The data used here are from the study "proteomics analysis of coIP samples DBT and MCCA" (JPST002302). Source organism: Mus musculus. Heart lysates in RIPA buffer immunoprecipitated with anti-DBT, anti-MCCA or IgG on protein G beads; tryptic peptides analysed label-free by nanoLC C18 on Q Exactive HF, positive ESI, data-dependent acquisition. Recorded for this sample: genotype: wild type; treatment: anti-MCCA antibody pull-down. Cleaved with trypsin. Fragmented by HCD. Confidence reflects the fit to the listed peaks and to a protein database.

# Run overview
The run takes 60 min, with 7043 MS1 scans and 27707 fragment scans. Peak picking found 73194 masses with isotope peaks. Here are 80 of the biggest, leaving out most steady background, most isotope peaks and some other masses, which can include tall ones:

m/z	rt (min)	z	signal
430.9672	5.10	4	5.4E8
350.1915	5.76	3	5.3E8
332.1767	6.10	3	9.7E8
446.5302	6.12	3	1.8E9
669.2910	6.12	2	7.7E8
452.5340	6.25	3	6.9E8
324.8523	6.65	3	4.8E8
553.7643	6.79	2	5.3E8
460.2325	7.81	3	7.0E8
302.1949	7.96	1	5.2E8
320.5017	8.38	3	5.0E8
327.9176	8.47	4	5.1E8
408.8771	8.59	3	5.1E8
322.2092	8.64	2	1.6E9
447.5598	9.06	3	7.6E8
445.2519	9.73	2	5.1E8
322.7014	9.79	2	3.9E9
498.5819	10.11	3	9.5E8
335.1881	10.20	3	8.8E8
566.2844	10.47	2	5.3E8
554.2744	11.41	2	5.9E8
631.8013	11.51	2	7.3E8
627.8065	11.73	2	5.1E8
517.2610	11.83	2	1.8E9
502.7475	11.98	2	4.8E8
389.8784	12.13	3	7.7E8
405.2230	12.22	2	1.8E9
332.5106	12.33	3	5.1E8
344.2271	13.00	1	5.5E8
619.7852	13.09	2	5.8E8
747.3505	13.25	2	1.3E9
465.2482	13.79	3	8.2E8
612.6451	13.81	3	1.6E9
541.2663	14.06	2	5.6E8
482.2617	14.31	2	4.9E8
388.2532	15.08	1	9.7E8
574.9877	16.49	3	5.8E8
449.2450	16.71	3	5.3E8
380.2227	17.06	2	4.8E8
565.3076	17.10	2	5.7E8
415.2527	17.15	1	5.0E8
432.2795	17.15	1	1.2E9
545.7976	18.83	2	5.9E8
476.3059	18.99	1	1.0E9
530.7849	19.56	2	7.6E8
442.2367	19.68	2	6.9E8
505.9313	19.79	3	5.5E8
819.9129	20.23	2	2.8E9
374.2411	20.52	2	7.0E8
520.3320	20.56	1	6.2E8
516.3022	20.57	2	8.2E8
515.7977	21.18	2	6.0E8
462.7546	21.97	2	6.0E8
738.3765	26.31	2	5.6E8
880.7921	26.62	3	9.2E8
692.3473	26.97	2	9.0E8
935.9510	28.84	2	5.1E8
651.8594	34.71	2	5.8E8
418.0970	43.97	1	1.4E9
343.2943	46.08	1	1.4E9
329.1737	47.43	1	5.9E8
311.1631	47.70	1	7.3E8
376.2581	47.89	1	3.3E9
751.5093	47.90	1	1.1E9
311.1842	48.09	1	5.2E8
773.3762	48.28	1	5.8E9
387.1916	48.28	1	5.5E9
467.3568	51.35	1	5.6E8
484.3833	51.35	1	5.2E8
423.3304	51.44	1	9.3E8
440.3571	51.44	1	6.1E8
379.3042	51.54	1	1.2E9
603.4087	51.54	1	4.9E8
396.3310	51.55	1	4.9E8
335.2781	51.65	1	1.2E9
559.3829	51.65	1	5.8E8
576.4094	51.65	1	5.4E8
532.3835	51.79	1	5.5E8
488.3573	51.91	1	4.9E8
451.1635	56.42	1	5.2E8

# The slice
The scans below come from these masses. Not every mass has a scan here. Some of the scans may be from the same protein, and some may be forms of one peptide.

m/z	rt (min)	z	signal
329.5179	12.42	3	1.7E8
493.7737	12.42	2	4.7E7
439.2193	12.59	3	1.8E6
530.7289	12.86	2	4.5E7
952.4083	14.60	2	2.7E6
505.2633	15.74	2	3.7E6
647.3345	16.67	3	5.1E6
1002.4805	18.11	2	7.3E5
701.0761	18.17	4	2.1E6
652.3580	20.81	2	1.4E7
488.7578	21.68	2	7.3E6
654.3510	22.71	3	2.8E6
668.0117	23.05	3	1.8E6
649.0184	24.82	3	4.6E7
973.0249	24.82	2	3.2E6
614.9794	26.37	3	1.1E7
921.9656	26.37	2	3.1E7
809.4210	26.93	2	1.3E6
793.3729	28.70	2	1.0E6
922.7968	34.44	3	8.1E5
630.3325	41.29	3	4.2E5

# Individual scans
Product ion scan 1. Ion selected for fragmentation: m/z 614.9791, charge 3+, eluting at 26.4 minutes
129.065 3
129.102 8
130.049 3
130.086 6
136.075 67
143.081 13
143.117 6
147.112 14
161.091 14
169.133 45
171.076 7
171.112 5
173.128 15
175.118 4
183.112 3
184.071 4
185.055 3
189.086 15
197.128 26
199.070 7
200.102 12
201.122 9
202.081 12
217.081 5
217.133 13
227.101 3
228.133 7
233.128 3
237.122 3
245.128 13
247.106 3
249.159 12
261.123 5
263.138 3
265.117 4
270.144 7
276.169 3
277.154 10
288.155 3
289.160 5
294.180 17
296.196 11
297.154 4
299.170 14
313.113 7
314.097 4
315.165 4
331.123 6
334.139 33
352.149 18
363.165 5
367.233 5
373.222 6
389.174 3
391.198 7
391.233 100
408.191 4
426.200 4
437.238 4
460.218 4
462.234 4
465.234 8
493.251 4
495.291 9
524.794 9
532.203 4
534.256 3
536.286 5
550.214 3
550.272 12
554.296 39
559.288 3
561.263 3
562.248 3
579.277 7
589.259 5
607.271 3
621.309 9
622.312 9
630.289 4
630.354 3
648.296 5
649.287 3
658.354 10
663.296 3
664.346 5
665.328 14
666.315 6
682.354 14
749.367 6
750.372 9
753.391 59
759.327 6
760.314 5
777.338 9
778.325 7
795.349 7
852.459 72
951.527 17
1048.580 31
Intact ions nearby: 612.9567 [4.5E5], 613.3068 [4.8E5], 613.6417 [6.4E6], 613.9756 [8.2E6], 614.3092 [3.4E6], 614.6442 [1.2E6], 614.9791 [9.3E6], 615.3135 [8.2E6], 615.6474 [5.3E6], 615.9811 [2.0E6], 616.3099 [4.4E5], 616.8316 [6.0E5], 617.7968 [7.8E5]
Annotated peaks: 391.23 [y3]; 852.46 [y7]; 136.08 [immonium Y]; 753.39 [y6]; 169.13 [PV-CO internal]; 554.30 [y4]; 334.14 [b3-H2O]; 1048.58 [y9]; 197.13 [PV internal]; 352.15 [b3]; 294.18 [y2]; 951.53 [y8]; 189.09 [b2]; 682.35 [y5]; 161.09 [a2]; 299.17 [VAQ internal]; 147.11 [y1]; 665.33 [y5-NH3]; 217.13 [PF-CO internal]; 245.13 [PF internal]; 200.10 [AQ internal]; 202.08 [NS internal]; 296.20 [PVV internal]; 277.15 [y2-NH3]; 658.35 [PVVAQY internal]; 524.79 [y9++]; 495.29 [PVVAQ internal]; 777.34 [b7-H2O]; 465.23 [b4]; 129.10 [y1-H2O]; 778.33 [b7-NH3]; 171.08 [b2-H2O]; 199.07 [SE-H2O internal]; 228.13 [LN internal]; 391.20 [YLN internal]; 795.35 [b7]; 579.28 [b5]; 313.11 [NSE-H2O internal]; 373.22 [y3-H2O]; 130.09 [y1-NH3]; 331.12 [NSE internal]; 143.12 [VA-CO internal]; 261.12 [YP internal]; 648.30 [b6-H2O]; 363.17 [AQY internal]; 217.08 [SE internal]; 536.29 [y4-H2O]; 171.11 [VA internal]; 367.23 [PVVA internal]; 462.23 [VAQY internal]; 315.17 [LNS internal]; 460.22 [AQYP internal]; 184.07 [NS-H2O internal]; 265.12 [TY internal]; 437.24 [a4]; 408.19 [YPF internal]; 297.15 [LNS-H2O internal]; 276.17 [y2-H2O]; 561.26 [b5-H2O]; 227.10 [EP internal]; 649.29 [b6-NH3]; 233.13 [YP-CO internal]; 237.12 [TY-CO internal]; 247.11 [TY-H2O internal]; 562.25 [b5-NH3]
Interpretation: STYLNSEPVVAQYPFK [very strong, 99%]
Another precursor seems to contribute: SISISVAGGGGGFGAAGGFGGR [z=3] - 175.12 [y1]; 201.12 [b2]; 288.16 [b3]; 289.16 [y3]; 493.25 [y5]; 550.27 [y6]; 621.31 [y7]; 749.37 [y9]

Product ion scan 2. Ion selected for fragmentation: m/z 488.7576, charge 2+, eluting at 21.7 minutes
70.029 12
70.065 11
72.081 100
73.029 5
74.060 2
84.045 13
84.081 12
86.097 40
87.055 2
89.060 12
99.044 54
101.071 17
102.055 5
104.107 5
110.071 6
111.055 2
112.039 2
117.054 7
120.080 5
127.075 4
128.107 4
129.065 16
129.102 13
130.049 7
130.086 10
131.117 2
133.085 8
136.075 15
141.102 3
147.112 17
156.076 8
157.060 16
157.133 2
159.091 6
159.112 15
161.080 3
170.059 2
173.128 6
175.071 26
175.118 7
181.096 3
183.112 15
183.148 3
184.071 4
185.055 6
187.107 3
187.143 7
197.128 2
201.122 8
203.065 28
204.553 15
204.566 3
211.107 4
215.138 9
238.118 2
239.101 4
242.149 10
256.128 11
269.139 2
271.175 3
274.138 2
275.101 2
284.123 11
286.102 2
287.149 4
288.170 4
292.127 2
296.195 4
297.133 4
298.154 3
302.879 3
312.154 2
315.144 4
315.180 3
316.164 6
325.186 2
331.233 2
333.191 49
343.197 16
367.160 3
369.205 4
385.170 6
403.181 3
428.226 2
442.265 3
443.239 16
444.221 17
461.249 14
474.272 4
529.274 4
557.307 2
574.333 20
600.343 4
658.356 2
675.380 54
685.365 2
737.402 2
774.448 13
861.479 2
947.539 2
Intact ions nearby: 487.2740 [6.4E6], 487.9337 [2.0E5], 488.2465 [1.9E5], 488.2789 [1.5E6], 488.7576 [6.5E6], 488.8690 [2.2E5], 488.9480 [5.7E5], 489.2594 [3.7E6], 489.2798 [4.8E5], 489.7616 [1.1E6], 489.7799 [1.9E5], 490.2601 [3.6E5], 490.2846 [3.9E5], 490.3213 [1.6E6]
Annotated peaks: 72.08 [immonium V]; 675.38 [y5]; 333.19 [y2]; 86.10 [immonium L/I]; 203.07 [b2]; 175.07 [a2]; 574.33 [y4]; 444.22 [y3-NH3]; 101.07 [immonium Q]; 147.11 [y1]; 343.20 [TLQ internal]; 443.24 [y3-H2O]; 183.11 [VT-H2O internal]; 159.11 [SV-CO internal]; 461.25 [y3]; 84.05 [immonium Q-NH3]; 129.10 [y1-H2O]; 774.45 [y6]; 84.08 [immonium K-NH3]; 284.12 [b3-H2O]; 130.09 [y1-NH3]; 242.15 [LQ internal]; 215.14 [TL internal]; 201.12 [VT internal]; 187.14 [TL-CO internal]; 159.09 [immonium W]; 316.16 [y2-NH3]; 173.13 [VT-CO internal]; 385.17 [b4-H2O]; 185.06 [b2-H2O]; 529.27 [TLQW internal]; 315.14 [QW internal]; 287.15 [QW-CO internal]; 315.18 [y2-H2O]; 187.11 [SV internal]; 442.27 [VTLQ internal]; 403.18 [b4]; 658.36 [y5-NH3]; 861.48 [y7]; 74.06 [immonium T]; 197.13 [TL-H2O internal]; 428.23 [LQW internal]; 325.19 [TLQ-H2O internal]; 274.14 [a3]; 557.31 [y4-NH3]
Interpretation: N[+0.9840]SVTLQWK [very strong, 99%]

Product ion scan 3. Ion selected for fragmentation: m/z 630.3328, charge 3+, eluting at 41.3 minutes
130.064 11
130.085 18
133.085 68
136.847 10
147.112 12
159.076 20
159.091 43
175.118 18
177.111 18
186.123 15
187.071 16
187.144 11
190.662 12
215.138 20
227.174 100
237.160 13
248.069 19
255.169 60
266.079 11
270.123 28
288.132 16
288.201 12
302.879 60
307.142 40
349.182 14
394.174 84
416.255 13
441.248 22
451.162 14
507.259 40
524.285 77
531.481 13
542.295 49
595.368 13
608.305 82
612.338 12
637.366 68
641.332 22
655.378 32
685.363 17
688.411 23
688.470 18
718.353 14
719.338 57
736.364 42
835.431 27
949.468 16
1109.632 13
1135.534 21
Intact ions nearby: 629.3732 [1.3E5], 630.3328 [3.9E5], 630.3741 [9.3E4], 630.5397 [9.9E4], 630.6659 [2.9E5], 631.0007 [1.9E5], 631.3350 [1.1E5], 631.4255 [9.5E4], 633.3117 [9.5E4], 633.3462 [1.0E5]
Annotated peaks: 227.17 [a2]; 394.17 [y3]; 608.31 [y5]; 524.29 [b4-H2O]; 637.37 [b5-H2O]; 255.17 [b2]; 719.34 [y6-NH3]; 542.30 [b4]; 159.09 [immonium W]; 736.36 [y6]; 507.26 [y4]; 307.14 [y2]; 655.38 [b5]; 270.12 [WT-H2O internal]; 835.43 [y7]; 441.25 [b3]; 1135.53 [y10]; 215.14 [TL internal]; 159.08 [DA-CO internal]; 248.07 [SC[+57.0215] internal]; 130.09 [y1-NH3]; 187.07 [DA internal]; 288.13 [WT internal]; 949.47 [y8]; 718.35 [y6-H2O]; 237.16 [b2-H2O]; 147.11 [y1]; 187.14 [TL-CO internal]
Interpretation: [+42.0106]-LVWTLVDANVQTLSC[+57.0215]K [strong, 90%]

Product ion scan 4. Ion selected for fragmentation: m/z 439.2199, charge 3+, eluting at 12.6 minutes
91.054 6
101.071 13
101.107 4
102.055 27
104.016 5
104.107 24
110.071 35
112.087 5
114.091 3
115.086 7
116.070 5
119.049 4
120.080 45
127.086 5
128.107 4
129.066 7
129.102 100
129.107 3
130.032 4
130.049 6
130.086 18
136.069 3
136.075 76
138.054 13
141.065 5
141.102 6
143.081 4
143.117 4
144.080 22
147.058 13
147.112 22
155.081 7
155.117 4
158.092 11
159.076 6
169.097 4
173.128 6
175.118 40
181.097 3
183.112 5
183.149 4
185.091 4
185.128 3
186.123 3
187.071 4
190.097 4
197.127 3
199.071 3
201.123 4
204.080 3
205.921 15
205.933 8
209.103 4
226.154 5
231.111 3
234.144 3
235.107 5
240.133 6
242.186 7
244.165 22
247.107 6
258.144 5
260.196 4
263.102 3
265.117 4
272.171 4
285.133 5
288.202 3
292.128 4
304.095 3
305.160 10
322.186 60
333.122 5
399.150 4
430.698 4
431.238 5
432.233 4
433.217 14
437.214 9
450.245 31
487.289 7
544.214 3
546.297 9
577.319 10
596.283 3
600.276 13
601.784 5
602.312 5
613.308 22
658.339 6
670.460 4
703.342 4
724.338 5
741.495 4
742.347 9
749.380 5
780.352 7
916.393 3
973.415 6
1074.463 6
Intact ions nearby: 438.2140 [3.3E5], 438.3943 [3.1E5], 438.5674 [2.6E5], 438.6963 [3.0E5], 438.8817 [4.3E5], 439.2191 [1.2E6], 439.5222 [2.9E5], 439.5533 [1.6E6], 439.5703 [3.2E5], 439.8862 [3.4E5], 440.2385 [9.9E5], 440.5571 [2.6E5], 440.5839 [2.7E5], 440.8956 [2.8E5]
Annotated peaks: 136.08 [immonium Y]; 322.19 [y2]; 120.08 [immonium F]; 175.12 [y1]; 450.25 [y3]; 102.06 [immonium E]; 613.31 [y4]; 433.22 [prec-H2O+++]; 101.07 [immonium Q]; 158.09 [y1-NH3]; 305.16 [y2-NH3]; 742.35 [y5]; 242.19 [b2]; 973.42 [y7]; 1074.46 [y8]; 724.34 [y5-H2O]; 333.12 [TGC[+71.0371] internal]; 601.78 [y9++]; 112.09 [immonium R-NH3]; 703.34 [b6]; 432.23 [y3-H2O]; 101.11 [immonium K]; 596.28 [y4-NH3]; 916.39 [y6]
Interpretation: LKTGC[+71.0371]EYQFR [strong, 90%]

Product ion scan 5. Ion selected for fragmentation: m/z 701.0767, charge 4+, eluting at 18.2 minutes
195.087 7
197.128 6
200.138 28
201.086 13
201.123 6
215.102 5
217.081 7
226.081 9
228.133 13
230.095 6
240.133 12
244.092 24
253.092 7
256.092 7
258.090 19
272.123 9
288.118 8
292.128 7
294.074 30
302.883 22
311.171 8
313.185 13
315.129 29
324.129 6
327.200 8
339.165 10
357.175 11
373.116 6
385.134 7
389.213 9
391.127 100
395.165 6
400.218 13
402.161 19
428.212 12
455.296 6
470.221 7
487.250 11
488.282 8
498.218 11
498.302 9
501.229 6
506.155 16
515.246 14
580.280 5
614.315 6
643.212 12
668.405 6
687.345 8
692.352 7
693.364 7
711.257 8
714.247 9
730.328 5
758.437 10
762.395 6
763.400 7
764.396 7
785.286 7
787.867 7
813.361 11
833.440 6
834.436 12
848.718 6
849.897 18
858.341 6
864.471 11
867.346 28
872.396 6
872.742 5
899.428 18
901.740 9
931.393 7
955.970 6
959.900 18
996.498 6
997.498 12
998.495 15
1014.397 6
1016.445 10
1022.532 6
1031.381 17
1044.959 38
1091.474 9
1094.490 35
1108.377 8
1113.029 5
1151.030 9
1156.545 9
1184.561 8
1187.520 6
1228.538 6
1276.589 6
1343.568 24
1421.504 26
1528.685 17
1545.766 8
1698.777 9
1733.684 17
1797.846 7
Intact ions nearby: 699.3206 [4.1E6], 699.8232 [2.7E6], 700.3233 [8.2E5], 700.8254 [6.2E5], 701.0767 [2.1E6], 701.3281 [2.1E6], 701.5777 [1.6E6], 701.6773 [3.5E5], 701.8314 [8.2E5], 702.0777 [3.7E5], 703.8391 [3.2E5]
Annotated peaks: 391.13 [y3]; 1044.96 [y19++]; 1094.49 [y20++]; 294.07 [y2]; 315.13 [AEN internal]; 867.35 [y15++]; 1421.50 [y12]; 402.16 [SAEN internal]; 959.90 [y17++]; 1733.68 [y15]; 506.16 [y4]; 400.22 [SKPS internal]; 313.19 [KPS internal]; 228.13 [GIG internal]; 643.21 [y5]; 240.13 [b3-H2O]; 428.21 [AENI internal]; 357.18 [ENI internal]; 339.17 [ENI-H2O internal]; 1016.45 [y18++]; 1151.03 [y21++]; 714.25 [y6]; 288.12 [SAE internal]; 327.20 [NIV internal]; 711.26 [y12++]; 1108.38 [y9]; 931.39 [y16++]; 785.29 [y7]; 373.12 [y3-H2O]; 848.72 [y23+++]; 858.34 [y15-H2O++]; 872.40 [y24+++]; 395.17 [AAHD internal]; 501.23 [b5]; 324.13 [AHD internal]; 614.32 [b6]
Interpretation: VSAENIVGIGKPSKPSEC[+57.0215]YAAHDPC[+57.0215]D [very strong, 99%]

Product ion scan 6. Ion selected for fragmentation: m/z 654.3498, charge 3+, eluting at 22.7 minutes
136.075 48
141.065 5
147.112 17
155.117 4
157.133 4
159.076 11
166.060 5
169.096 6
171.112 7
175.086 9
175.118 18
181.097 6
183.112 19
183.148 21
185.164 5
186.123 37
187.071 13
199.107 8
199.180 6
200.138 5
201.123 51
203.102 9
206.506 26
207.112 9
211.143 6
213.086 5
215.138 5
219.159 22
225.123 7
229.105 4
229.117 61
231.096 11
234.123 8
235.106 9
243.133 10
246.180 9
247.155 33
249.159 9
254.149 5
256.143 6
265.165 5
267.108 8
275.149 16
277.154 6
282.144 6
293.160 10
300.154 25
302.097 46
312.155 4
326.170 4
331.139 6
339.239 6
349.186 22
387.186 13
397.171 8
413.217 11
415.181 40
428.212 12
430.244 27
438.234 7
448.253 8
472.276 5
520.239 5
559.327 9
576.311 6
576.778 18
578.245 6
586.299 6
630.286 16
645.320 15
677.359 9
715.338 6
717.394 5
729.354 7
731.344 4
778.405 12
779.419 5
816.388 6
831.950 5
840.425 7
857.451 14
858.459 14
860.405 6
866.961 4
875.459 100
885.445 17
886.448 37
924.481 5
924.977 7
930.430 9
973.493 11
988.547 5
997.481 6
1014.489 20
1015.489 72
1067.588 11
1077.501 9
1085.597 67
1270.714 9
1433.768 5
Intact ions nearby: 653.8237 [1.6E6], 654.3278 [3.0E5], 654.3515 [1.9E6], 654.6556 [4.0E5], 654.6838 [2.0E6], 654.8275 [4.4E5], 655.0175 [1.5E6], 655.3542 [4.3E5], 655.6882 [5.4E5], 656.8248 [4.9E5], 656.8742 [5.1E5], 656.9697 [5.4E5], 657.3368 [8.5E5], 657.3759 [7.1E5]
Annotated peaks: 875.46 [y7]; 1085.60 [y9]; 229.12 [b2]; 201.12 [a2]; 136.08 [immonium Y]; 302.10 [DAD internal]; 415.18 [b4]; 430.24 [y3-H2O]; 300.15 [b3]; 349.19 [YGK internal]; 147.11 [y1]; 630.29 [PTTQW[+15.9949] internal]; 858.46 [y15-NH3++]; 857.45 [y7-H2O]; 387.19 [a4]; 778.41 [y6]; 428.21 [PTTQ internal]; 1067.59 [y9-H2O]; 973.49 [b9]; 1270.71 [y11]; 246.18 [y2]; 677.36 [y5]; 397.17 [b4-H2O]; 448.25 [y3]; 729.35 [PTTQW[+15.9949]V internal]; 924.98 [y16++ iso1]; 438.23 [y7++]; 282.14 [b3-H2O]; 339.24 [KPI internal]; 576.31 [y4]; 1433.77 [y12]; 717.39 [y12++]; 988.55 [y8]; 924.48 [y16++]; 866.96 [y15++]
Interpretation: IDADIYGKPIPTTQW[+15.9949]VK [strong, 90%]

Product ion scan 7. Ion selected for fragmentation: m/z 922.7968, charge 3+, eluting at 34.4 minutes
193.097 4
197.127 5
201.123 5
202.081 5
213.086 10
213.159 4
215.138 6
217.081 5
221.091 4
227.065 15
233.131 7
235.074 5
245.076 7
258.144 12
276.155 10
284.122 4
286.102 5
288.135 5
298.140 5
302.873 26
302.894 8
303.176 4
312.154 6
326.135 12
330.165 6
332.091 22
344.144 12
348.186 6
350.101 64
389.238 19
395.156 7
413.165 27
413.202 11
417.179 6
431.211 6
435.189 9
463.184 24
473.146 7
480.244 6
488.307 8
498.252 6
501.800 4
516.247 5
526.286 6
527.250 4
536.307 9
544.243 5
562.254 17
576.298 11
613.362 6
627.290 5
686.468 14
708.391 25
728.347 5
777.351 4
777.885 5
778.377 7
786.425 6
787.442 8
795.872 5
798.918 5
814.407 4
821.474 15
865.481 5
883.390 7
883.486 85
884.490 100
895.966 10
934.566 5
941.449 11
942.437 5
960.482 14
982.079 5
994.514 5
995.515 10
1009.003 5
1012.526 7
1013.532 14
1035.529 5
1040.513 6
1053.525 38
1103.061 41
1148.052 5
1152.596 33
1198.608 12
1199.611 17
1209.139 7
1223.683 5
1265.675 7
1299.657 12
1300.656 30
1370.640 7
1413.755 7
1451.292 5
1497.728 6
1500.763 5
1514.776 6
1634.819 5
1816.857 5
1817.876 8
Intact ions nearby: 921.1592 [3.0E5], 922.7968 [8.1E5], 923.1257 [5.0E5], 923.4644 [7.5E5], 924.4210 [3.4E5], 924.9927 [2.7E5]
Annotated peaks: 350.10 [b3]; 1103.06 [y20++]; 1053.53 [y19++]; 1152.60 [y21++]; 708.39 [y6]; 463.18 [b4]; 332.09 [b3-H2O]; 389.24 [y3]; 562.25 [b5]; 821.47 [y7]; 960.48 [y18++]; 258.14 [y2-H2O]; 895.97 [y17++]; 276.16 [y2]; 435.19 [a4]; 488.31 [y4]; 1209.14 [y22++]; 1370.64 [b12-NH3]; 312.15 [SEI-H2O internal]; 330.17 [SEI internal]; 498.25 [b5-CH4SO]; 286.10 [b3-CH4SO]; 202.08 [GGS internal]; 1634.82 [y16]; 934.57 [y8]; 544.24 [b5-H2O]
Interpretation: DSM[+15.9949]IVVWERPASDGGSEILGYVLEK [strong, 90%]

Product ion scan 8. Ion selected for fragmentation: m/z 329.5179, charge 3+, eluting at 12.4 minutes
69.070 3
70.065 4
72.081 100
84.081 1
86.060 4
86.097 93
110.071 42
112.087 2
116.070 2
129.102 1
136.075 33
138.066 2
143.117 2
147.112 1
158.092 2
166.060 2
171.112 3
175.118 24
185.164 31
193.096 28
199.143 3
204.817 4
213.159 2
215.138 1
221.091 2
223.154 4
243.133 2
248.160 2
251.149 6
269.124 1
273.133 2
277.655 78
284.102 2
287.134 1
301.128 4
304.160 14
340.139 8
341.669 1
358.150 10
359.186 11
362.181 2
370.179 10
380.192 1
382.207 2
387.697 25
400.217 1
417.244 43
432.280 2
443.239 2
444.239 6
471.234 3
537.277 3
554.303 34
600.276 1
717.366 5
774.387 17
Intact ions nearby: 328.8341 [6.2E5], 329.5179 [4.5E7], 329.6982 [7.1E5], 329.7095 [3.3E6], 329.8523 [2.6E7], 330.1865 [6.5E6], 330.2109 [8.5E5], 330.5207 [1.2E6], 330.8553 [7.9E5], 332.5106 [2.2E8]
Annotated peaks: 72.08 [immonium V]; 86.10 [immonium L/I]; 277.66 [y4++]; 417.24 [y3]; 110.07 [immonium H]; 554.30 [y4]; 136.08 [immonium Y]; 185.16 [a2]; 193.10 [GY-CO internal]; 387.70 [y6++]; 175.12 [y1]; 774.39 [y6]; 304.16 [y2]; 359.19 [y5++]; 358.15 [GYH internal]; 251.15 [HL internal]; 444.24 [y7++]; 717.37 [y5]; 223.15 [HL-CO internal]; 301.13 [YH internal]; 171.11 [IG internal]; 471.23 [IGYH internal]; 537.28 [y4-NH3]; 213.16 [b2]; 112.09 [immonium R-NH3]; 273.13 [YH-CO internal]; 221.09 [GY internal]; 362.18 [HLE-H2O internal]; 243.13 [LE internal]; 143.12 [IG-CO internal]; 158.09 [y1-NH3]; 287.13 [y2-NH3]; 400.22 [y3-NH3]; 380.19 [HLE internal]; 215.14 [LE-CO internal]
Interpretation: VIGYHLER [very strong, 99%]

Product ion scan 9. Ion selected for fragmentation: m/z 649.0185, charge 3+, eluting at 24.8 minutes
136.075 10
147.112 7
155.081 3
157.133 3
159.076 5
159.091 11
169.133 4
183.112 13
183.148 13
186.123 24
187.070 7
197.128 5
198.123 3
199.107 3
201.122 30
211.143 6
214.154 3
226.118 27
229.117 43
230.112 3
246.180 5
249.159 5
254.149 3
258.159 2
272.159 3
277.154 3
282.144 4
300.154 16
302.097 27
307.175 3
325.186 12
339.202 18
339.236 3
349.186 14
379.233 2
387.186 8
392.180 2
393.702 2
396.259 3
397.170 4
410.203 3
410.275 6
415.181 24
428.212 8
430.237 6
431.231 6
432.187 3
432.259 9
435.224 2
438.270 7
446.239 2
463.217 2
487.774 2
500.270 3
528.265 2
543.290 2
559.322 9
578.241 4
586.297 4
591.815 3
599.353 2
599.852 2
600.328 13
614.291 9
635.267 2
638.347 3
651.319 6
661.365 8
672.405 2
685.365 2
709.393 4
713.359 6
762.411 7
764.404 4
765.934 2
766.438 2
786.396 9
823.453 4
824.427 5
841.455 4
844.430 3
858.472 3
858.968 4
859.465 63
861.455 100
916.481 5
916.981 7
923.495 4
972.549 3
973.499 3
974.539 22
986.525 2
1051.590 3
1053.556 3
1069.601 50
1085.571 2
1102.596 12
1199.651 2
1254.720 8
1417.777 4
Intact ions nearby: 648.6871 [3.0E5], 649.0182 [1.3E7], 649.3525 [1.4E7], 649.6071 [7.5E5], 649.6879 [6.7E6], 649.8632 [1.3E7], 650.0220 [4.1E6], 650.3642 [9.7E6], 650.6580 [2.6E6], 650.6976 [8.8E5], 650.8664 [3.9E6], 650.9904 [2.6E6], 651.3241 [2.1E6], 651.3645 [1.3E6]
Compared with scan 6, the neutral mass is about 15.99 Da lighter. The peaks in common include that scan's b2, b3, b4, b9, y1 and y2. Moved by the same mass, divided by the ion's charge: that scan's y3 to 432.26, y5 to 661.37, y6 to 762.41, y7 to 859.47, y7++ to 430.24.
Annotated peaks: 859.47 [y7]; 1069.60 [y9]; 229.12 [b2]; 201.12 [a2]; 302.10 [DAD internal]; 415.18 [b4]; 186.12 [GK internal]; 300.15 [b3]; 349.19 [YGK internal]; 183.15 [PI-CO internal]; 159.09 [immonium W]; 136.08 [immonium Y]; 432.26 [y3]; 614.29 [PTTQW internal]; 1254.72 [y11]; 428.21 [PTTQ internal]; 387.19 [a4]; 661.37 [y5]; 187.07 [DA internal]; 147.11 [y1]; 916.98 [y16++ iso1]; 762.41 [y6]; 430.24 [y7++]; 713.36 [PTTQWV internal]; 211.14 [PI internal]; 246.18 [y2]; 249.16 [IY-CO internal]; 916.48 [y16++]; 159.08 [DA-CO internal]; 709.39 [y12++]; 1417.78 [y12]; 282.14 [b3-H2O]; 841.46 [y7-H2O]; 397.17 [b4-H2O]; 858.97 [y15++]; 823.45 [y14++]; 973.50 [b9]; 638.35 [PIPTTQ internal]; 972.55 [y8]; 277.15 [IY internal]; 1051.59 [y9-H2O]; 500.27 [a5]; 339.24 [KPI internal]; 396.26 [GKPI internal]; 199.11 [PT internal]; 230.11 [TQ internal]; 272.16 [a3]; 766.44 [y13++ iso1]; 392.18 [DIY internal]; 765.93 [y13++]; 543.29 [y4-NH3]; 599.85 [y10++ iso1]; 528.27 [b5]; 599.35 [y10++]; 463.22 [ADIY internal]; 446.24 [YGKP internal]
Interpretation: IDADIYGKPIPTTQWVK [very strong, 99%]

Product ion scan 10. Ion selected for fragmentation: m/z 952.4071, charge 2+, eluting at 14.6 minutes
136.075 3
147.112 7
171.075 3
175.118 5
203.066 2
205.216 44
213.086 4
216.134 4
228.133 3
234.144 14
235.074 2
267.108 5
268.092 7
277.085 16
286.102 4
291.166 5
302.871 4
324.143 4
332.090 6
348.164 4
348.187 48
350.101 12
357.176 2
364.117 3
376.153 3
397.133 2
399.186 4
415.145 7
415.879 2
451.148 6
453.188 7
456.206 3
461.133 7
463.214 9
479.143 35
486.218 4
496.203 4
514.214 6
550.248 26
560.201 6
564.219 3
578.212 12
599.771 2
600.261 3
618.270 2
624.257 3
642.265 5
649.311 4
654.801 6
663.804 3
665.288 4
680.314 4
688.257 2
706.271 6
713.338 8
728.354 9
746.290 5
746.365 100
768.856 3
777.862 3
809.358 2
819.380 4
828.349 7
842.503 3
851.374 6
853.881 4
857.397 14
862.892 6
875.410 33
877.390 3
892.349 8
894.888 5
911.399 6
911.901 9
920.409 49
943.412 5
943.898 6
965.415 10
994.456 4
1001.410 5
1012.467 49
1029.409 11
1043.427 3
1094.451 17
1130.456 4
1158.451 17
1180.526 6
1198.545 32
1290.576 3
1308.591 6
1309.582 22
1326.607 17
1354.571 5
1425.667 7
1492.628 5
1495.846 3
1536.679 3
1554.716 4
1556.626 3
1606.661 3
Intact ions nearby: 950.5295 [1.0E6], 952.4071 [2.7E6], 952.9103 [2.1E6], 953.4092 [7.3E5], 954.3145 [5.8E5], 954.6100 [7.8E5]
Annotated peaks: 746.37 [y8]; 1012.47 [y10]; 920.41 [prec-CH4SO++]; 348.19 [y4]; 479.14 [b4]; 875.41 [y9]; 1198.55 [y11]; 550.25 [y6]; 1309.58 [y12-NH3]; 1326.61 [y12]; 1158.45 [b9]; 1094.45 [b9-CH4SO]; 277.09 [M[+15.9949]E internal]; 857.40 [y9-H2O]; 234.14 [y2]; 350.10 [b3]; 578.21 [b5]; 1029.41 [b8]; 965.42 [b8-CH4SO]; 463.21 [y5]; 728.35 [y8-H2O]; 892.35 [b7]; 713.34 [y13++]; 461.13 [b4-H2O]; 828.35 [b7-CH4SO]; 415.15 [b4-CH4SO]; 453.19 [WHE internal]; 147.11 [y1]; 1425.67 [y13]; 1308.59 [y12-H2O]; 514.21 [b5-CH4SO]; 943.90 [prec-NH3++]; 560.20 [b5-H2O]; 1180.53 [y11-H2O]; 332.09 [b3-H2O]; 654.80 [y12-H2O++]; 706.27 [b6]; 862.89 [y16-CH4SO++]; 851.37 [y15++]; 451.15 [a4]; 291.17 [y3]; 267.11 [HE internal]; 894.89 [y16++]; 1492.63 [b13-CH4SO]; 943.41 [prec-H2O++]; 1354.57 [b11]; 1001.41 [a8]; 324.14 [WH internal]; 649.31 [y7]; 1554.72 [y14]; 286.10 [b3-CH4SO]; 399.19 [PVSD internal]; 994.46 [y10-H2O]; 819.38 [y15-CH4SO++]; 1130.46 [a9]; 216.13 [y2-H2O]; 1290.58 [b11-CH4SO]; 376.15 [M[+15.9949]EV internal]; 364.12 [SM[+15.9949]E internal]; 777.86 [y14++]; 1556.63 [b13]; 663.80 [y12++]; 228.13 [VQ internal]; 768.86 [y14-H2O++]; 456.21 [PVSDG internal]; 599.77 [y11++]; 203.07 [b2]; 357.18 [EVQ internal]; 688.26 [b6-H2O]; 235.07 [SM[+15.9949] internal]
Interpretation: DSM[+15.9949]EVQWHEPVSDGGSK [very strong, 99%]

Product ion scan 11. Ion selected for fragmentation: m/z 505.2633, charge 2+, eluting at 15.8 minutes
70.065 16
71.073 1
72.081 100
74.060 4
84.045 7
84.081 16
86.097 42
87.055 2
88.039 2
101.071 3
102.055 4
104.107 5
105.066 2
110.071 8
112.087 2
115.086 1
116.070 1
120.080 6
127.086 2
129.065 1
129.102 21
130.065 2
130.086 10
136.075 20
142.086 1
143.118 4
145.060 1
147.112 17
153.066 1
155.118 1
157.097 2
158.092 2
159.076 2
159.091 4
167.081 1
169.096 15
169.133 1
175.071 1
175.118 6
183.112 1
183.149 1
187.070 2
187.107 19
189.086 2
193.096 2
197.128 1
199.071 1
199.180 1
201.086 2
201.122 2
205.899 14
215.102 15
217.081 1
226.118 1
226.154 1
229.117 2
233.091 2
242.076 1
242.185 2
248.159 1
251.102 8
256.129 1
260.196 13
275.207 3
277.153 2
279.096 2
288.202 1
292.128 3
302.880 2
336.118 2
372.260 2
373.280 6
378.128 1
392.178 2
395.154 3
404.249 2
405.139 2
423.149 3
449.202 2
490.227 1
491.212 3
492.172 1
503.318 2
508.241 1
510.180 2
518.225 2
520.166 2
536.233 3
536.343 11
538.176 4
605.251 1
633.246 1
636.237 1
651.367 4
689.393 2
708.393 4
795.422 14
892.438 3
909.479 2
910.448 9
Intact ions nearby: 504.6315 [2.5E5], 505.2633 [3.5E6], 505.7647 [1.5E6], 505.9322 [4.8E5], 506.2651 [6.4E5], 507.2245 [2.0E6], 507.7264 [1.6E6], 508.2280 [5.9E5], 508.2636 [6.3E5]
Annotated peaks: 72.08 [immonium V]; 86.10 [immonium L/I]; 129.10 [y1-H2O]; 136.08 [immonium Y]; 187.11 [a2]; 147.11 [y1]; 84.08 [immonium K-NH3]; 215.10 [b2]; 795.42 [y7]; 260.20 [y2]; 536.34 [y4]; 130.09 [y1-NH3]; 910.45 [y8]; 251.10 [N[+0.9840]Y-CO internal]; 373.28 [y3]; 651.37 [y5]; 708.39 [y6]; 892.44 [y8-H2O]; 423.15 [SGN[+0.9840]Y internal]; 279.10 [N[+0.9840]Y internal]; 277.15 [YI internal]; 242.19 [y2-H2O]; 88.04 [immonium D]; 336.12 [GN[+0.9840]Y internal]; 392.18 [N[+0.9840]YI internal]; 449.20 [GN[+0.9840]YI internal]; 145.06 [SG internal]
Interpretation: VDSGN[+0.9840]YILK [very strong, 99%]

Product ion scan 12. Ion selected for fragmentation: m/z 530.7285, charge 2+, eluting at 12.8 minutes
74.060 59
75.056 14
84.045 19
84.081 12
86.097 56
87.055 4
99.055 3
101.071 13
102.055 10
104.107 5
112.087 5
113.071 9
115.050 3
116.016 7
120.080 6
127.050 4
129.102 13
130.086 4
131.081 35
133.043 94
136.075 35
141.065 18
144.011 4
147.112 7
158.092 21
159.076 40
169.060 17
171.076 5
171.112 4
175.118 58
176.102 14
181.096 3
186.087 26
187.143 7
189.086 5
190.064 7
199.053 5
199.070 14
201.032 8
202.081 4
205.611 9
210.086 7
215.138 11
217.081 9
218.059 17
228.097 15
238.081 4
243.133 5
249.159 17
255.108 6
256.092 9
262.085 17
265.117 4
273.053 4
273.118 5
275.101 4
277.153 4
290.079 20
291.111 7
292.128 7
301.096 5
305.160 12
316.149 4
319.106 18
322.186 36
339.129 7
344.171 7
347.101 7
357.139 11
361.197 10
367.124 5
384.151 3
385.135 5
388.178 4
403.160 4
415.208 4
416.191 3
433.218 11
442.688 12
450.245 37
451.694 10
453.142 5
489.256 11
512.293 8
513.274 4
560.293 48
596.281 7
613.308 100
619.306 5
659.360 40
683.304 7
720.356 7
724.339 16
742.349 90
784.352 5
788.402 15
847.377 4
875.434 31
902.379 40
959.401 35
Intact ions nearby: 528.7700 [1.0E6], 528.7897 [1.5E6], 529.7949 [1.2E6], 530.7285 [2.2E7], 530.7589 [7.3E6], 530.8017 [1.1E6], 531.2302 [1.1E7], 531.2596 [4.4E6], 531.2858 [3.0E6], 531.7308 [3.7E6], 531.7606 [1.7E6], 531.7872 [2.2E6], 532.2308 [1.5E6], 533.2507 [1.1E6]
Relative to scan 4, this peptide measures about 255.20 Da lighter. Shared peaks include that scan's y1, y2, y3, y4 and y5.
Annotated peaks: 613.31 [y4]; 133.04 [immonium C(cam)]; 742.35 [y5]; 74.06 [a1]; 175.12 [y1]; 159.08 [b2]; 902.38 [y6]; 450.25 [y3]; 322.19 [y2]; 959.40 [y7]; 136.08 [immonium Y]; 131.08 [a2]; 158.09 [y1-NH3]; 290.08 [C[+57.0215]E internal]; 84.05 [immonium E-H2O]; 319.11 [b3]; 141.07 [b2-H2O]; 218.06 [GC[+57.0215] internal]; 262.09 [C[+57.0215]E-CO internal]; 724.34 [y5-H2O]; 101.07 [immonium Q]; 442.69 [y6-H2O++]; 305.16 [y2-NH3]; 433.22 [y3-NH3]; 102.06 [immonium E]; 451.69 [y6++]; 291.11 [a3]; 292.13 [YQ internal]; 347.10 [GC[+57.0215]E internal]; 596.28 [y4-NH3]; 190.06 [GC[+57.0215]-CO internal]; 120.08 [immonium F]; 112.09 [immonium R-NH3]; 301.10 [b3-H2O]; 453.14 [C[+57.0215]EY internal]
Interpretation: TGC[+57.0215]EYQFR [very strong, 99%]
Another precursor seems to contribute: ANSEVAQWR [z=2] - 186.09 [b2]; 273.12 [b3]; 361.20 [y2]; 489.26 [y3]; 560.29 [y4]; 659.36 [y5]; 788.40 [y6]; 875.43 [y7]

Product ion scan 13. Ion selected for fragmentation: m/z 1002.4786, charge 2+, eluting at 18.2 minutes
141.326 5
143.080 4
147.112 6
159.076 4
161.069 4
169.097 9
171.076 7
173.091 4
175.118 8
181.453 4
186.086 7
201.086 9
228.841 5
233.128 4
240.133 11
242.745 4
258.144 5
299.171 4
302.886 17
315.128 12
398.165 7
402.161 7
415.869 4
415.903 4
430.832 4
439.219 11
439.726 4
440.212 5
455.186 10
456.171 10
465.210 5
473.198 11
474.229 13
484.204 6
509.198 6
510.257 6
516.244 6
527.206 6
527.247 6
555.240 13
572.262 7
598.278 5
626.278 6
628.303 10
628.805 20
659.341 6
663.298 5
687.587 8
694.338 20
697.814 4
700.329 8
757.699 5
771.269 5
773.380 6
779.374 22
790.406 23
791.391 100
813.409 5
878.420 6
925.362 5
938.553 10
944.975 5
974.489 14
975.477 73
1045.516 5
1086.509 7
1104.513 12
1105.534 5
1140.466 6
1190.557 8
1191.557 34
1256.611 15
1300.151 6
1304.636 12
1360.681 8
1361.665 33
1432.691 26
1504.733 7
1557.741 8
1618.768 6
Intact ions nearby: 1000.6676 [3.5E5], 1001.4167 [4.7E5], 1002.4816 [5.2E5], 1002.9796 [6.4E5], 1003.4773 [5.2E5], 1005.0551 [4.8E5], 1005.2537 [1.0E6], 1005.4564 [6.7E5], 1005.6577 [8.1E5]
Annotated peaks: 791.39 [y7]; 975.48 [y9]; 1191.56 [y11]; 1361.67 [y13]; 1432.69 [y14]; 694.34 [y6]; 555.24 [b6-NH3]; 1104.51 [y10]; 1304.64 [y12]; 315.13 [AEN internal]; 240.13 [b3-H2O]; 439.22 [y3]; 201.09 [AE internal]; 169.10 [b2-H2O]; 700.33 [b8]; 1086.51 [y10-H2O]; 572.26 [b6]; 186.09 [NA internal]; 402.16 [SAEN internal]; 773.38 [y7-H2O]; 484.20 [b5-NH3]; 147.11 [y1]; 626.28 [b7-NH3]; 516.24 [PPSAY internal]; 878.42 [y8]; 510.26 [y4]; 813.41 [b9]; 258.14 [b3]; 159.08 [SA internal]; 173.09 [AE-CO internal]; 143.08 [AA internal]
Interpretation: VSAENAAGLSEPSPPSAYQ[+0.9840]K [very strong, 98%]

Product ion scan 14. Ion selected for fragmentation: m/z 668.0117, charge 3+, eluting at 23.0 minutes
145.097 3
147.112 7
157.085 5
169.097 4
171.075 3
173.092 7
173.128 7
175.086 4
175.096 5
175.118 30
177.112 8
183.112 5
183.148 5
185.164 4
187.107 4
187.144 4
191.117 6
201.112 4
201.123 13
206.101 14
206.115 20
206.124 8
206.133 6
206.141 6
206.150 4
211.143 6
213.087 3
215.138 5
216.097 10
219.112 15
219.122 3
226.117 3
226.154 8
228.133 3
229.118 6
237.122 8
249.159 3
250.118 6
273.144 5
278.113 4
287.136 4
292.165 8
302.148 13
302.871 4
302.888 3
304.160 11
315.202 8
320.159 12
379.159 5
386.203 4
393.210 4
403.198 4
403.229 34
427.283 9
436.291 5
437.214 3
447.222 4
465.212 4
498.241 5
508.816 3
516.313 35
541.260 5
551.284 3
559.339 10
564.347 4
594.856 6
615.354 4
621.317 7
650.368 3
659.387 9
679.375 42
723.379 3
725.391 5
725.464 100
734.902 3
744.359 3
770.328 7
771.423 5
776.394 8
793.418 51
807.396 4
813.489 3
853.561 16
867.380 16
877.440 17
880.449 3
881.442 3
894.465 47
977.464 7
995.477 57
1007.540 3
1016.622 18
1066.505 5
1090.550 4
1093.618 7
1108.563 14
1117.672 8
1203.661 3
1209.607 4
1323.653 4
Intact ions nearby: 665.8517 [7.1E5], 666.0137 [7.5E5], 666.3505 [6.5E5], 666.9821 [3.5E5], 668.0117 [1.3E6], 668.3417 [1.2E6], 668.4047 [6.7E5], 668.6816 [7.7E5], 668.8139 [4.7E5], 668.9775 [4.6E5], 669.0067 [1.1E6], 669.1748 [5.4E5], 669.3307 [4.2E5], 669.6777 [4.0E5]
Annotated peaks: 995.48 [b10]; 793.42 [b8]; 894.47 [y7]; 679.38 [b6]; 516.31 [y4]; 403.23 [y3]; 175.12 [y1]; 877.44 [y7-NH3]; 1108.56 [b11]; 201.12 [DI-CO internal]; 304.16 [y2]; 216.10 [TN internal]; 226.15 [b2]; 776.39 [b8-NH3]; 977.46 [b10-H2O]; 229.12 [DI internal]; 211.14 [PL internal]; 250.12 [NY-CO internal]; 215.14 [IT internal]; 436.29 [b4]; 498.24 [b10++]; 183.15 [PL-CO internal]; 379.16 [TNY internal]; 1323.65 [b13]; 386.20 [y3-NH3]; 1209.61 [b12]; 287.14 [y2-NH3]; 278.11 [NY internal]; 187.14 [IT-CO internal]; 564.35 [b5]; 1090.55 [b11-H2O]; 880.45 [b9]; 1007.54 [y8]; 551.28 [PPLQD internal]
Interpretation: KPPLQDGGSDITNYIVER [very strong, 99%]

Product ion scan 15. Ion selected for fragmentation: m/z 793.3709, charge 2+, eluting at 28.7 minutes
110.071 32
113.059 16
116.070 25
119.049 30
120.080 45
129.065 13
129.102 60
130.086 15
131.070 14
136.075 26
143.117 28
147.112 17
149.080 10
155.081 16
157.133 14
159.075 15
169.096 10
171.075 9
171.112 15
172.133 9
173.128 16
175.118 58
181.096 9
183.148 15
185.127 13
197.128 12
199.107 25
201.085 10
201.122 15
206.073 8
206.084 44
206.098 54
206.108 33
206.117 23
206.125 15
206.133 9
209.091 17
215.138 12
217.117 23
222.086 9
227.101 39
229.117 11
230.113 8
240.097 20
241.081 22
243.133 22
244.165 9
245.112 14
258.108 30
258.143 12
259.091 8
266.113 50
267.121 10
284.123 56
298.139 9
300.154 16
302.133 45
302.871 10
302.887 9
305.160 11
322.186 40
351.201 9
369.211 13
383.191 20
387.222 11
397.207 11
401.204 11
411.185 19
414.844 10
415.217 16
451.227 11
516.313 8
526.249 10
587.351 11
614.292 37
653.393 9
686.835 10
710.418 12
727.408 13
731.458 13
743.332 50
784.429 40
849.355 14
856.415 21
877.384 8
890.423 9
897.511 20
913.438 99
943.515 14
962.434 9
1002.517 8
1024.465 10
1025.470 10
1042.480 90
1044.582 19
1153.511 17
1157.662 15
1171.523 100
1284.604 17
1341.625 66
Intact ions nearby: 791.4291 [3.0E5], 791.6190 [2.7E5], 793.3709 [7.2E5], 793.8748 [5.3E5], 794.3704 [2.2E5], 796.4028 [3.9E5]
Annotated peaks: 1171.52 [y9]; 913.44 [y7]; 1042.48 [y8]; 1341.63 [y11]; 175.12 [y1]; 284.12 [b3-H2O]; 743.33 [y5]; 302.13 [b3]; 120.08 [immonium F]; 322.19 [y2]; 227.10 [b2-H2O]; 614.29 [y4]; 143.12 [GL-CO internal]; 136.08 [immonium Y]; 116.07 [a1]; 217.12 [a2]; 243.13 [LE internal]; 241.08 [EE-H2O internal]; 856.42 [y6]; 1284.60 [y10]; 1153.51 [y9-H2O]; 300.15 [GLE internal]; 415.22 [b4]; 171.11 [GL internal]; 159.08 [TG internal]; 245.11 [b2]; 215.14 [LE-CO internal]; 397.21 [b4-H2O]; 451.23 [y3]; 401.20 [TGLE internal]; 387.22 [a4]; 305.16 [y2-NH3]; 1025.47 [y8-H2O iso1]; 526.25 [b5-H2O]; 1024.47 [y8-H2O]; 259.09 [EE internal]
Interpretation: [+42.0106]-TTGLEEGIEYEFR [strong, 85%]

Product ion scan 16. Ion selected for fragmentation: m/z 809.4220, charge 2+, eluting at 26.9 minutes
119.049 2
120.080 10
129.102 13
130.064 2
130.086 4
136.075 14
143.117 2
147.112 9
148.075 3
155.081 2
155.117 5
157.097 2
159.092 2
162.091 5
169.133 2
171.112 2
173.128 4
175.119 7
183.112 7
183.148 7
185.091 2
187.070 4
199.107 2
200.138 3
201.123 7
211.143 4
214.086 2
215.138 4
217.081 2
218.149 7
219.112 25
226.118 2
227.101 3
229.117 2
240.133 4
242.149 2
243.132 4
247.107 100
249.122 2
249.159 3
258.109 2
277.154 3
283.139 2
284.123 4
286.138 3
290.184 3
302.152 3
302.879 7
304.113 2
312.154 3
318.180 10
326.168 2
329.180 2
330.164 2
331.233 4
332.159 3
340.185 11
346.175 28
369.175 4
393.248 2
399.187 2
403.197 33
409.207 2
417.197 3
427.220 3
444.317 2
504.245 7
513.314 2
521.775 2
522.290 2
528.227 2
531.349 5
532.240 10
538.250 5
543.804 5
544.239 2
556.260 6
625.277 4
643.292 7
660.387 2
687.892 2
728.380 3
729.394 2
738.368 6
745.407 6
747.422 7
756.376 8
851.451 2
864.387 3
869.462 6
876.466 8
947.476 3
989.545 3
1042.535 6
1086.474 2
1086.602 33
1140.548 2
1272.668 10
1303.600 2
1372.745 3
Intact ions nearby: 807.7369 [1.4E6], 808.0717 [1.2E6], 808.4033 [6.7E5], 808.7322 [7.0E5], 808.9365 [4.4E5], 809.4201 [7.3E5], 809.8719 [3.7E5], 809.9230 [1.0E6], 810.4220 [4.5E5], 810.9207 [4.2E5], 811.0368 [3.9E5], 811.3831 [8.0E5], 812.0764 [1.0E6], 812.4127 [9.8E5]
Annotated peaks: 247.11 [b2]; 403.20 [b4]; 1086.60 [y10]; 346.18 [b3]; 219.11 [a2]; 136.08 [immonium Y]; 129.10 [y1-H2O]; 340.19 [EPL internal]; 1272.67 [y12]; 318.18 [a3]; 532.24 [b5]; 147.11 [y1]; 876.47 [y8]; 747.42 [y7]; 218.15 [y2]; 183.15 [PL-CO internal]; 504.25 [a5]; 201.12 [y2-NH3]; 643.29 [PLESES internal]; 556.26 [PLESE internal]; 162.09 [a1]; 543.80 [y10++]; 531.35 [y5]; 215.14 [LE-CO internal]; 243.13 [LE internal]; 284.12 [GEP internal]; 187.07 [GE internal]; 211.14 [PL internal]; 331.23 [y3]; 130.09 [y1-NH3]; 989.55 [y9]; 312.15 [LES-H2O internal]; 200.14 [y2-H2O]; 227.10 [EP internal]; 286.14 [VGE internal]; 417.20 [SESL internal]; 427.22 [PLES internal]; 444.32 [y4]; 199.11 [EP-CO internal]; 217.08 [ES internal]; 157.10 [GV internal]; 330.16 [LES internal]; 304.11 [SES internal]; 660.39 [y6]
Interpretation: [+26.0157]-YGVGEPLESESLIAK [strong, 90%]

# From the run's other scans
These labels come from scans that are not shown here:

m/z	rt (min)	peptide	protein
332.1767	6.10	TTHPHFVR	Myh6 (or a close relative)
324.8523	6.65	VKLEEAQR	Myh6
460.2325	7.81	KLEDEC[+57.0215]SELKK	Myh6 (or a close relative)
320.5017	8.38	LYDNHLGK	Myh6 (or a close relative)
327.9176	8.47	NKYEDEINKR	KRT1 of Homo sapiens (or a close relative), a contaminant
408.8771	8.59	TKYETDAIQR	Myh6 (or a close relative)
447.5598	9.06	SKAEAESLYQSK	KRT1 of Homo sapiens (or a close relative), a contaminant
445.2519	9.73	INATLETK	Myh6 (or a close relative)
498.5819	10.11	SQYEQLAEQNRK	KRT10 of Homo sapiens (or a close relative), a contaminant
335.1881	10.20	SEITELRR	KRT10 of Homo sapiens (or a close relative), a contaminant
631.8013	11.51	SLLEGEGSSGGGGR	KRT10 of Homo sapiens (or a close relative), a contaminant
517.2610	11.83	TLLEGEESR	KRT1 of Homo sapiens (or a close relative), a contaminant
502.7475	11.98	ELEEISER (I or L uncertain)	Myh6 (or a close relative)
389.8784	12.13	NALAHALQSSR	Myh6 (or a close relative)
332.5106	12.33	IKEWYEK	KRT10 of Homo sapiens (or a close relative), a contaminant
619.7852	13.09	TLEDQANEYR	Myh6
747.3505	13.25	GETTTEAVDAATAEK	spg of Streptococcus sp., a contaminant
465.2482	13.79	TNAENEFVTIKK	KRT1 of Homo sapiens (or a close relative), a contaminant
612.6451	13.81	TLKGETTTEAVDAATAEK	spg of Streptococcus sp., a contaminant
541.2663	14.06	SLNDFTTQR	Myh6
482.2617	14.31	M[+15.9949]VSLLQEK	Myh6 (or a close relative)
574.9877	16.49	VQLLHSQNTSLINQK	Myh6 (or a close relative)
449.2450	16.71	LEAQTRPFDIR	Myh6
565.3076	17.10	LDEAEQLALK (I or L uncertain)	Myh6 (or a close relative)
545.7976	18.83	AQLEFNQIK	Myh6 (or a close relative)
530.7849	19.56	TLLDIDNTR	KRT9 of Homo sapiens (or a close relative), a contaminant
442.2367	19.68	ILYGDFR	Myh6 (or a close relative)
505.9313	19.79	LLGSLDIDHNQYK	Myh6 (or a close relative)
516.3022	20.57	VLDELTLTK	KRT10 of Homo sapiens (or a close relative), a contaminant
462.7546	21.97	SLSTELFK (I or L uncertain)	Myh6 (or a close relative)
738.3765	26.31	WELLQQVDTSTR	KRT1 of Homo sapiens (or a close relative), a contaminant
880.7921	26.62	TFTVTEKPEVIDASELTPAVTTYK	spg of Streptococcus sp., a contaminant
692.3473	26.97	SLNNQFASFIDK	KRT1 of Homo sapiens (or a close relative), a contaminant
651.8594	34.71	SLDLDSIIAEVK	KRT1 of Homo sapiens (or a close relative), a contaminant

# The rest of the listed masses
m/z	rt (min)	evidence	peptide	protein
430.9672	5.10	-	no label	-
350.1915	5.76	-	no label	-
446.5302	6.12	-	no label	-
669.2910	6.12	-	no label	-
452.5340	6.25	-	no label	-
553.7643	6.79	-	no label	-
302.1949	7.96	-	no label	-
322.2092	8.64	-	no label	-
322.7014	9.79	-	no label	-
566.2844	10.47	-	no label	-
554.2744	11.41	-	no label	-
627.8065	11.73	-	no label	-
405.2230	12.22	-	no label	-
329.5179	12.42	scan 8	VIGYHLER	Ttn
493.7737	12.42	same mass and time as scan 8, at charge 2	VIGYHLER	Ttn
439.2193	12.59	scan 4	LKTGC[+71.0371]EYQFR	Ttn
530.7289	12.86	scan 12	TGC[+57.0215]EYQFR	Ttn
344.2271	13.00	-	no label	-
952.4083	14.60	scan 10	DSM[+15.9949]EVQWHEPVSDGGSK	Ttn
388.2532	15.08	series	likely a PEG-type polymer or detergent, one of a series 44.026 Da apart in neutral mass	-
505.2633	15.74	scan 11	VDSGN[+0.9840]YILK	Ttn
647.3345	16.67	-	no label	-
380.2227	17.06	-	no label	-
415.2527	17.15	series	likely a PEG-type polymer or detergent, one of a series 44.026 Da apart in neutral mass	-
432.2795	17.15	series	likely a PEG-type polymer or detergent, one of a series 44.026 Da apart in neutral mass	-
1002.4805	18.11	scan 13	VSAENAAGLSEPSPPSAYQ[+0.9840]K	Ttn
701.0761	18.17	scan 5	VSAENIVGIGKPSKPSEC[+57.0215]YAAHDPC[+57.0215]D	Ttn
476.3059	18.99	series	likely a PEG-type polymer or detergent, one of a series 44.026 Da apart in neutral mass	-
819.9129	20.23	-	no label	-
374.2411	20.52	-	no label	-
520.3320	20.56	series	likely a PEG-type polymer or detergent, one of a series 44.026 Da apart in neutral mass	-
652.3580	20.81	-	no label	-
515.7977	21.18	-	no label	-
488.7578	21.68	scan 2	N[+0.9840]SVTLQWK	Ttn
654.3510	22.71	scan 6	IDADIYGKPIPTTQW[+15.9949]VK	Ttn
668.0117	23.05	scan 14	KPPLQDGGSDITNYIVER	Ttn
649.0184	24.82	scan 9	IDADIYGKPIPTTQWVK	Ttn
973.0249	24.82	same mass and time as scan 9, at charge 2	IDADIYGKPIPTTQWVK	Ttn
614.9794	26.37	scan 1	STYLNSEPVVAQYPFK	Ttn
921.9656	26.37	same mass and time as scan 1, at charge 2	STYLNSEPVVAQYPFK	Ttn
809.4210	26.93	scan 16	[+26.0157]-YGVGEPLESESLIAK	Ttn
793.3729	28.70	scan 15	[+42.0106]-TTGLEEGIEYEFR	Ttn
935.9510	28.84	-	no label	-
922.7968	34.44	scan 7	DSM[+15.9949]IVVWERPASDGGSEILGYVLEK	Ttn
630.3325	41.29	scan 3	[+42.0106]-LVWTLVDANVQTLSC[+57.0215]K	Ttn
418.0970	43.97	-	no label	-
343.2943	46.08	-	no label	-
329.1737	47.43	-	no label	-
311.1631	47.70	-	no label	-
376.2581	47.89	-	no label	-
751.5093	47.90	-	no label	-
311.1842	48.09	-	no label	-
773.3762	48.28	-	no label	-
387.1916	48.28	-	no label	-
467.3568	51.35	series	likely a PEG-type polymer or detergent, one of a series 44.026 Da apart in neutral mass	-
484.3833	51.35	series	likely a PEG-type polymer or detergent, one of a series 44.026 Da apart in neutral mass	-
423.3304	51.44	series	likely a PEG-type polymer or detergent, one of a series 44.026 Da apart in neutral mass	-
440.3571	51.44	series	likely a PEG-type polymer or detergent, one of a series 44.026 Da apart in neutral mass	-
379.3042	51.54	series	likely a PEG-type polymer or detergent, one of a series 44.026 Da apart in neutral mass	-
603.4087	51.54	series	likely a PEG-type polymer or detergent, one of a series 44.026 Da apart in neutral mass	-
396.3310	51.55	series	likely a PEG-type polymer or detergent, one of a series 44.026 Da apart in neutral mass	-
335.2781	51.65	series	likely a PEG-type polymer or detergent, one of a series 44.026 Da apart in neutral mass	-
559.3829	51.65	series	likely a PEG-type polymer or detergent, one of a series 44.026 Da apart in neutral mass	-
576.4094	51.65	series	likely a PEG-type polymer or detergent, one of a series 44.026 Da apart in neutral mass	-
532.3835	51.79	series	likely a PEG-type polymer or detergent, one of a series 44.026 Da apart in neutral mass	-
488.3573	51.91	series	likely a PEG-type polymer or detergent, one of a series 44.026 Da apart in neutral mass	-
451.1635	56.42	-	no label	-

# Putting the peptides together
- Scans 1, 2, 3, 4, 5, 6, 7, 8, 9, 10, 11, 12, 13, 14, 15 and 16: 15 peptides of Titin (Ttn, A2ASS6). These scans cover residues 24094-24103, 24113-24128, 24144-24168, 24191-24229, 24242-24249, 24352-24368, 24398-24406, 24448-24465, 24471-24486, 24506-24520, 24540-24564 and 24600-24619 of its 35213 residues.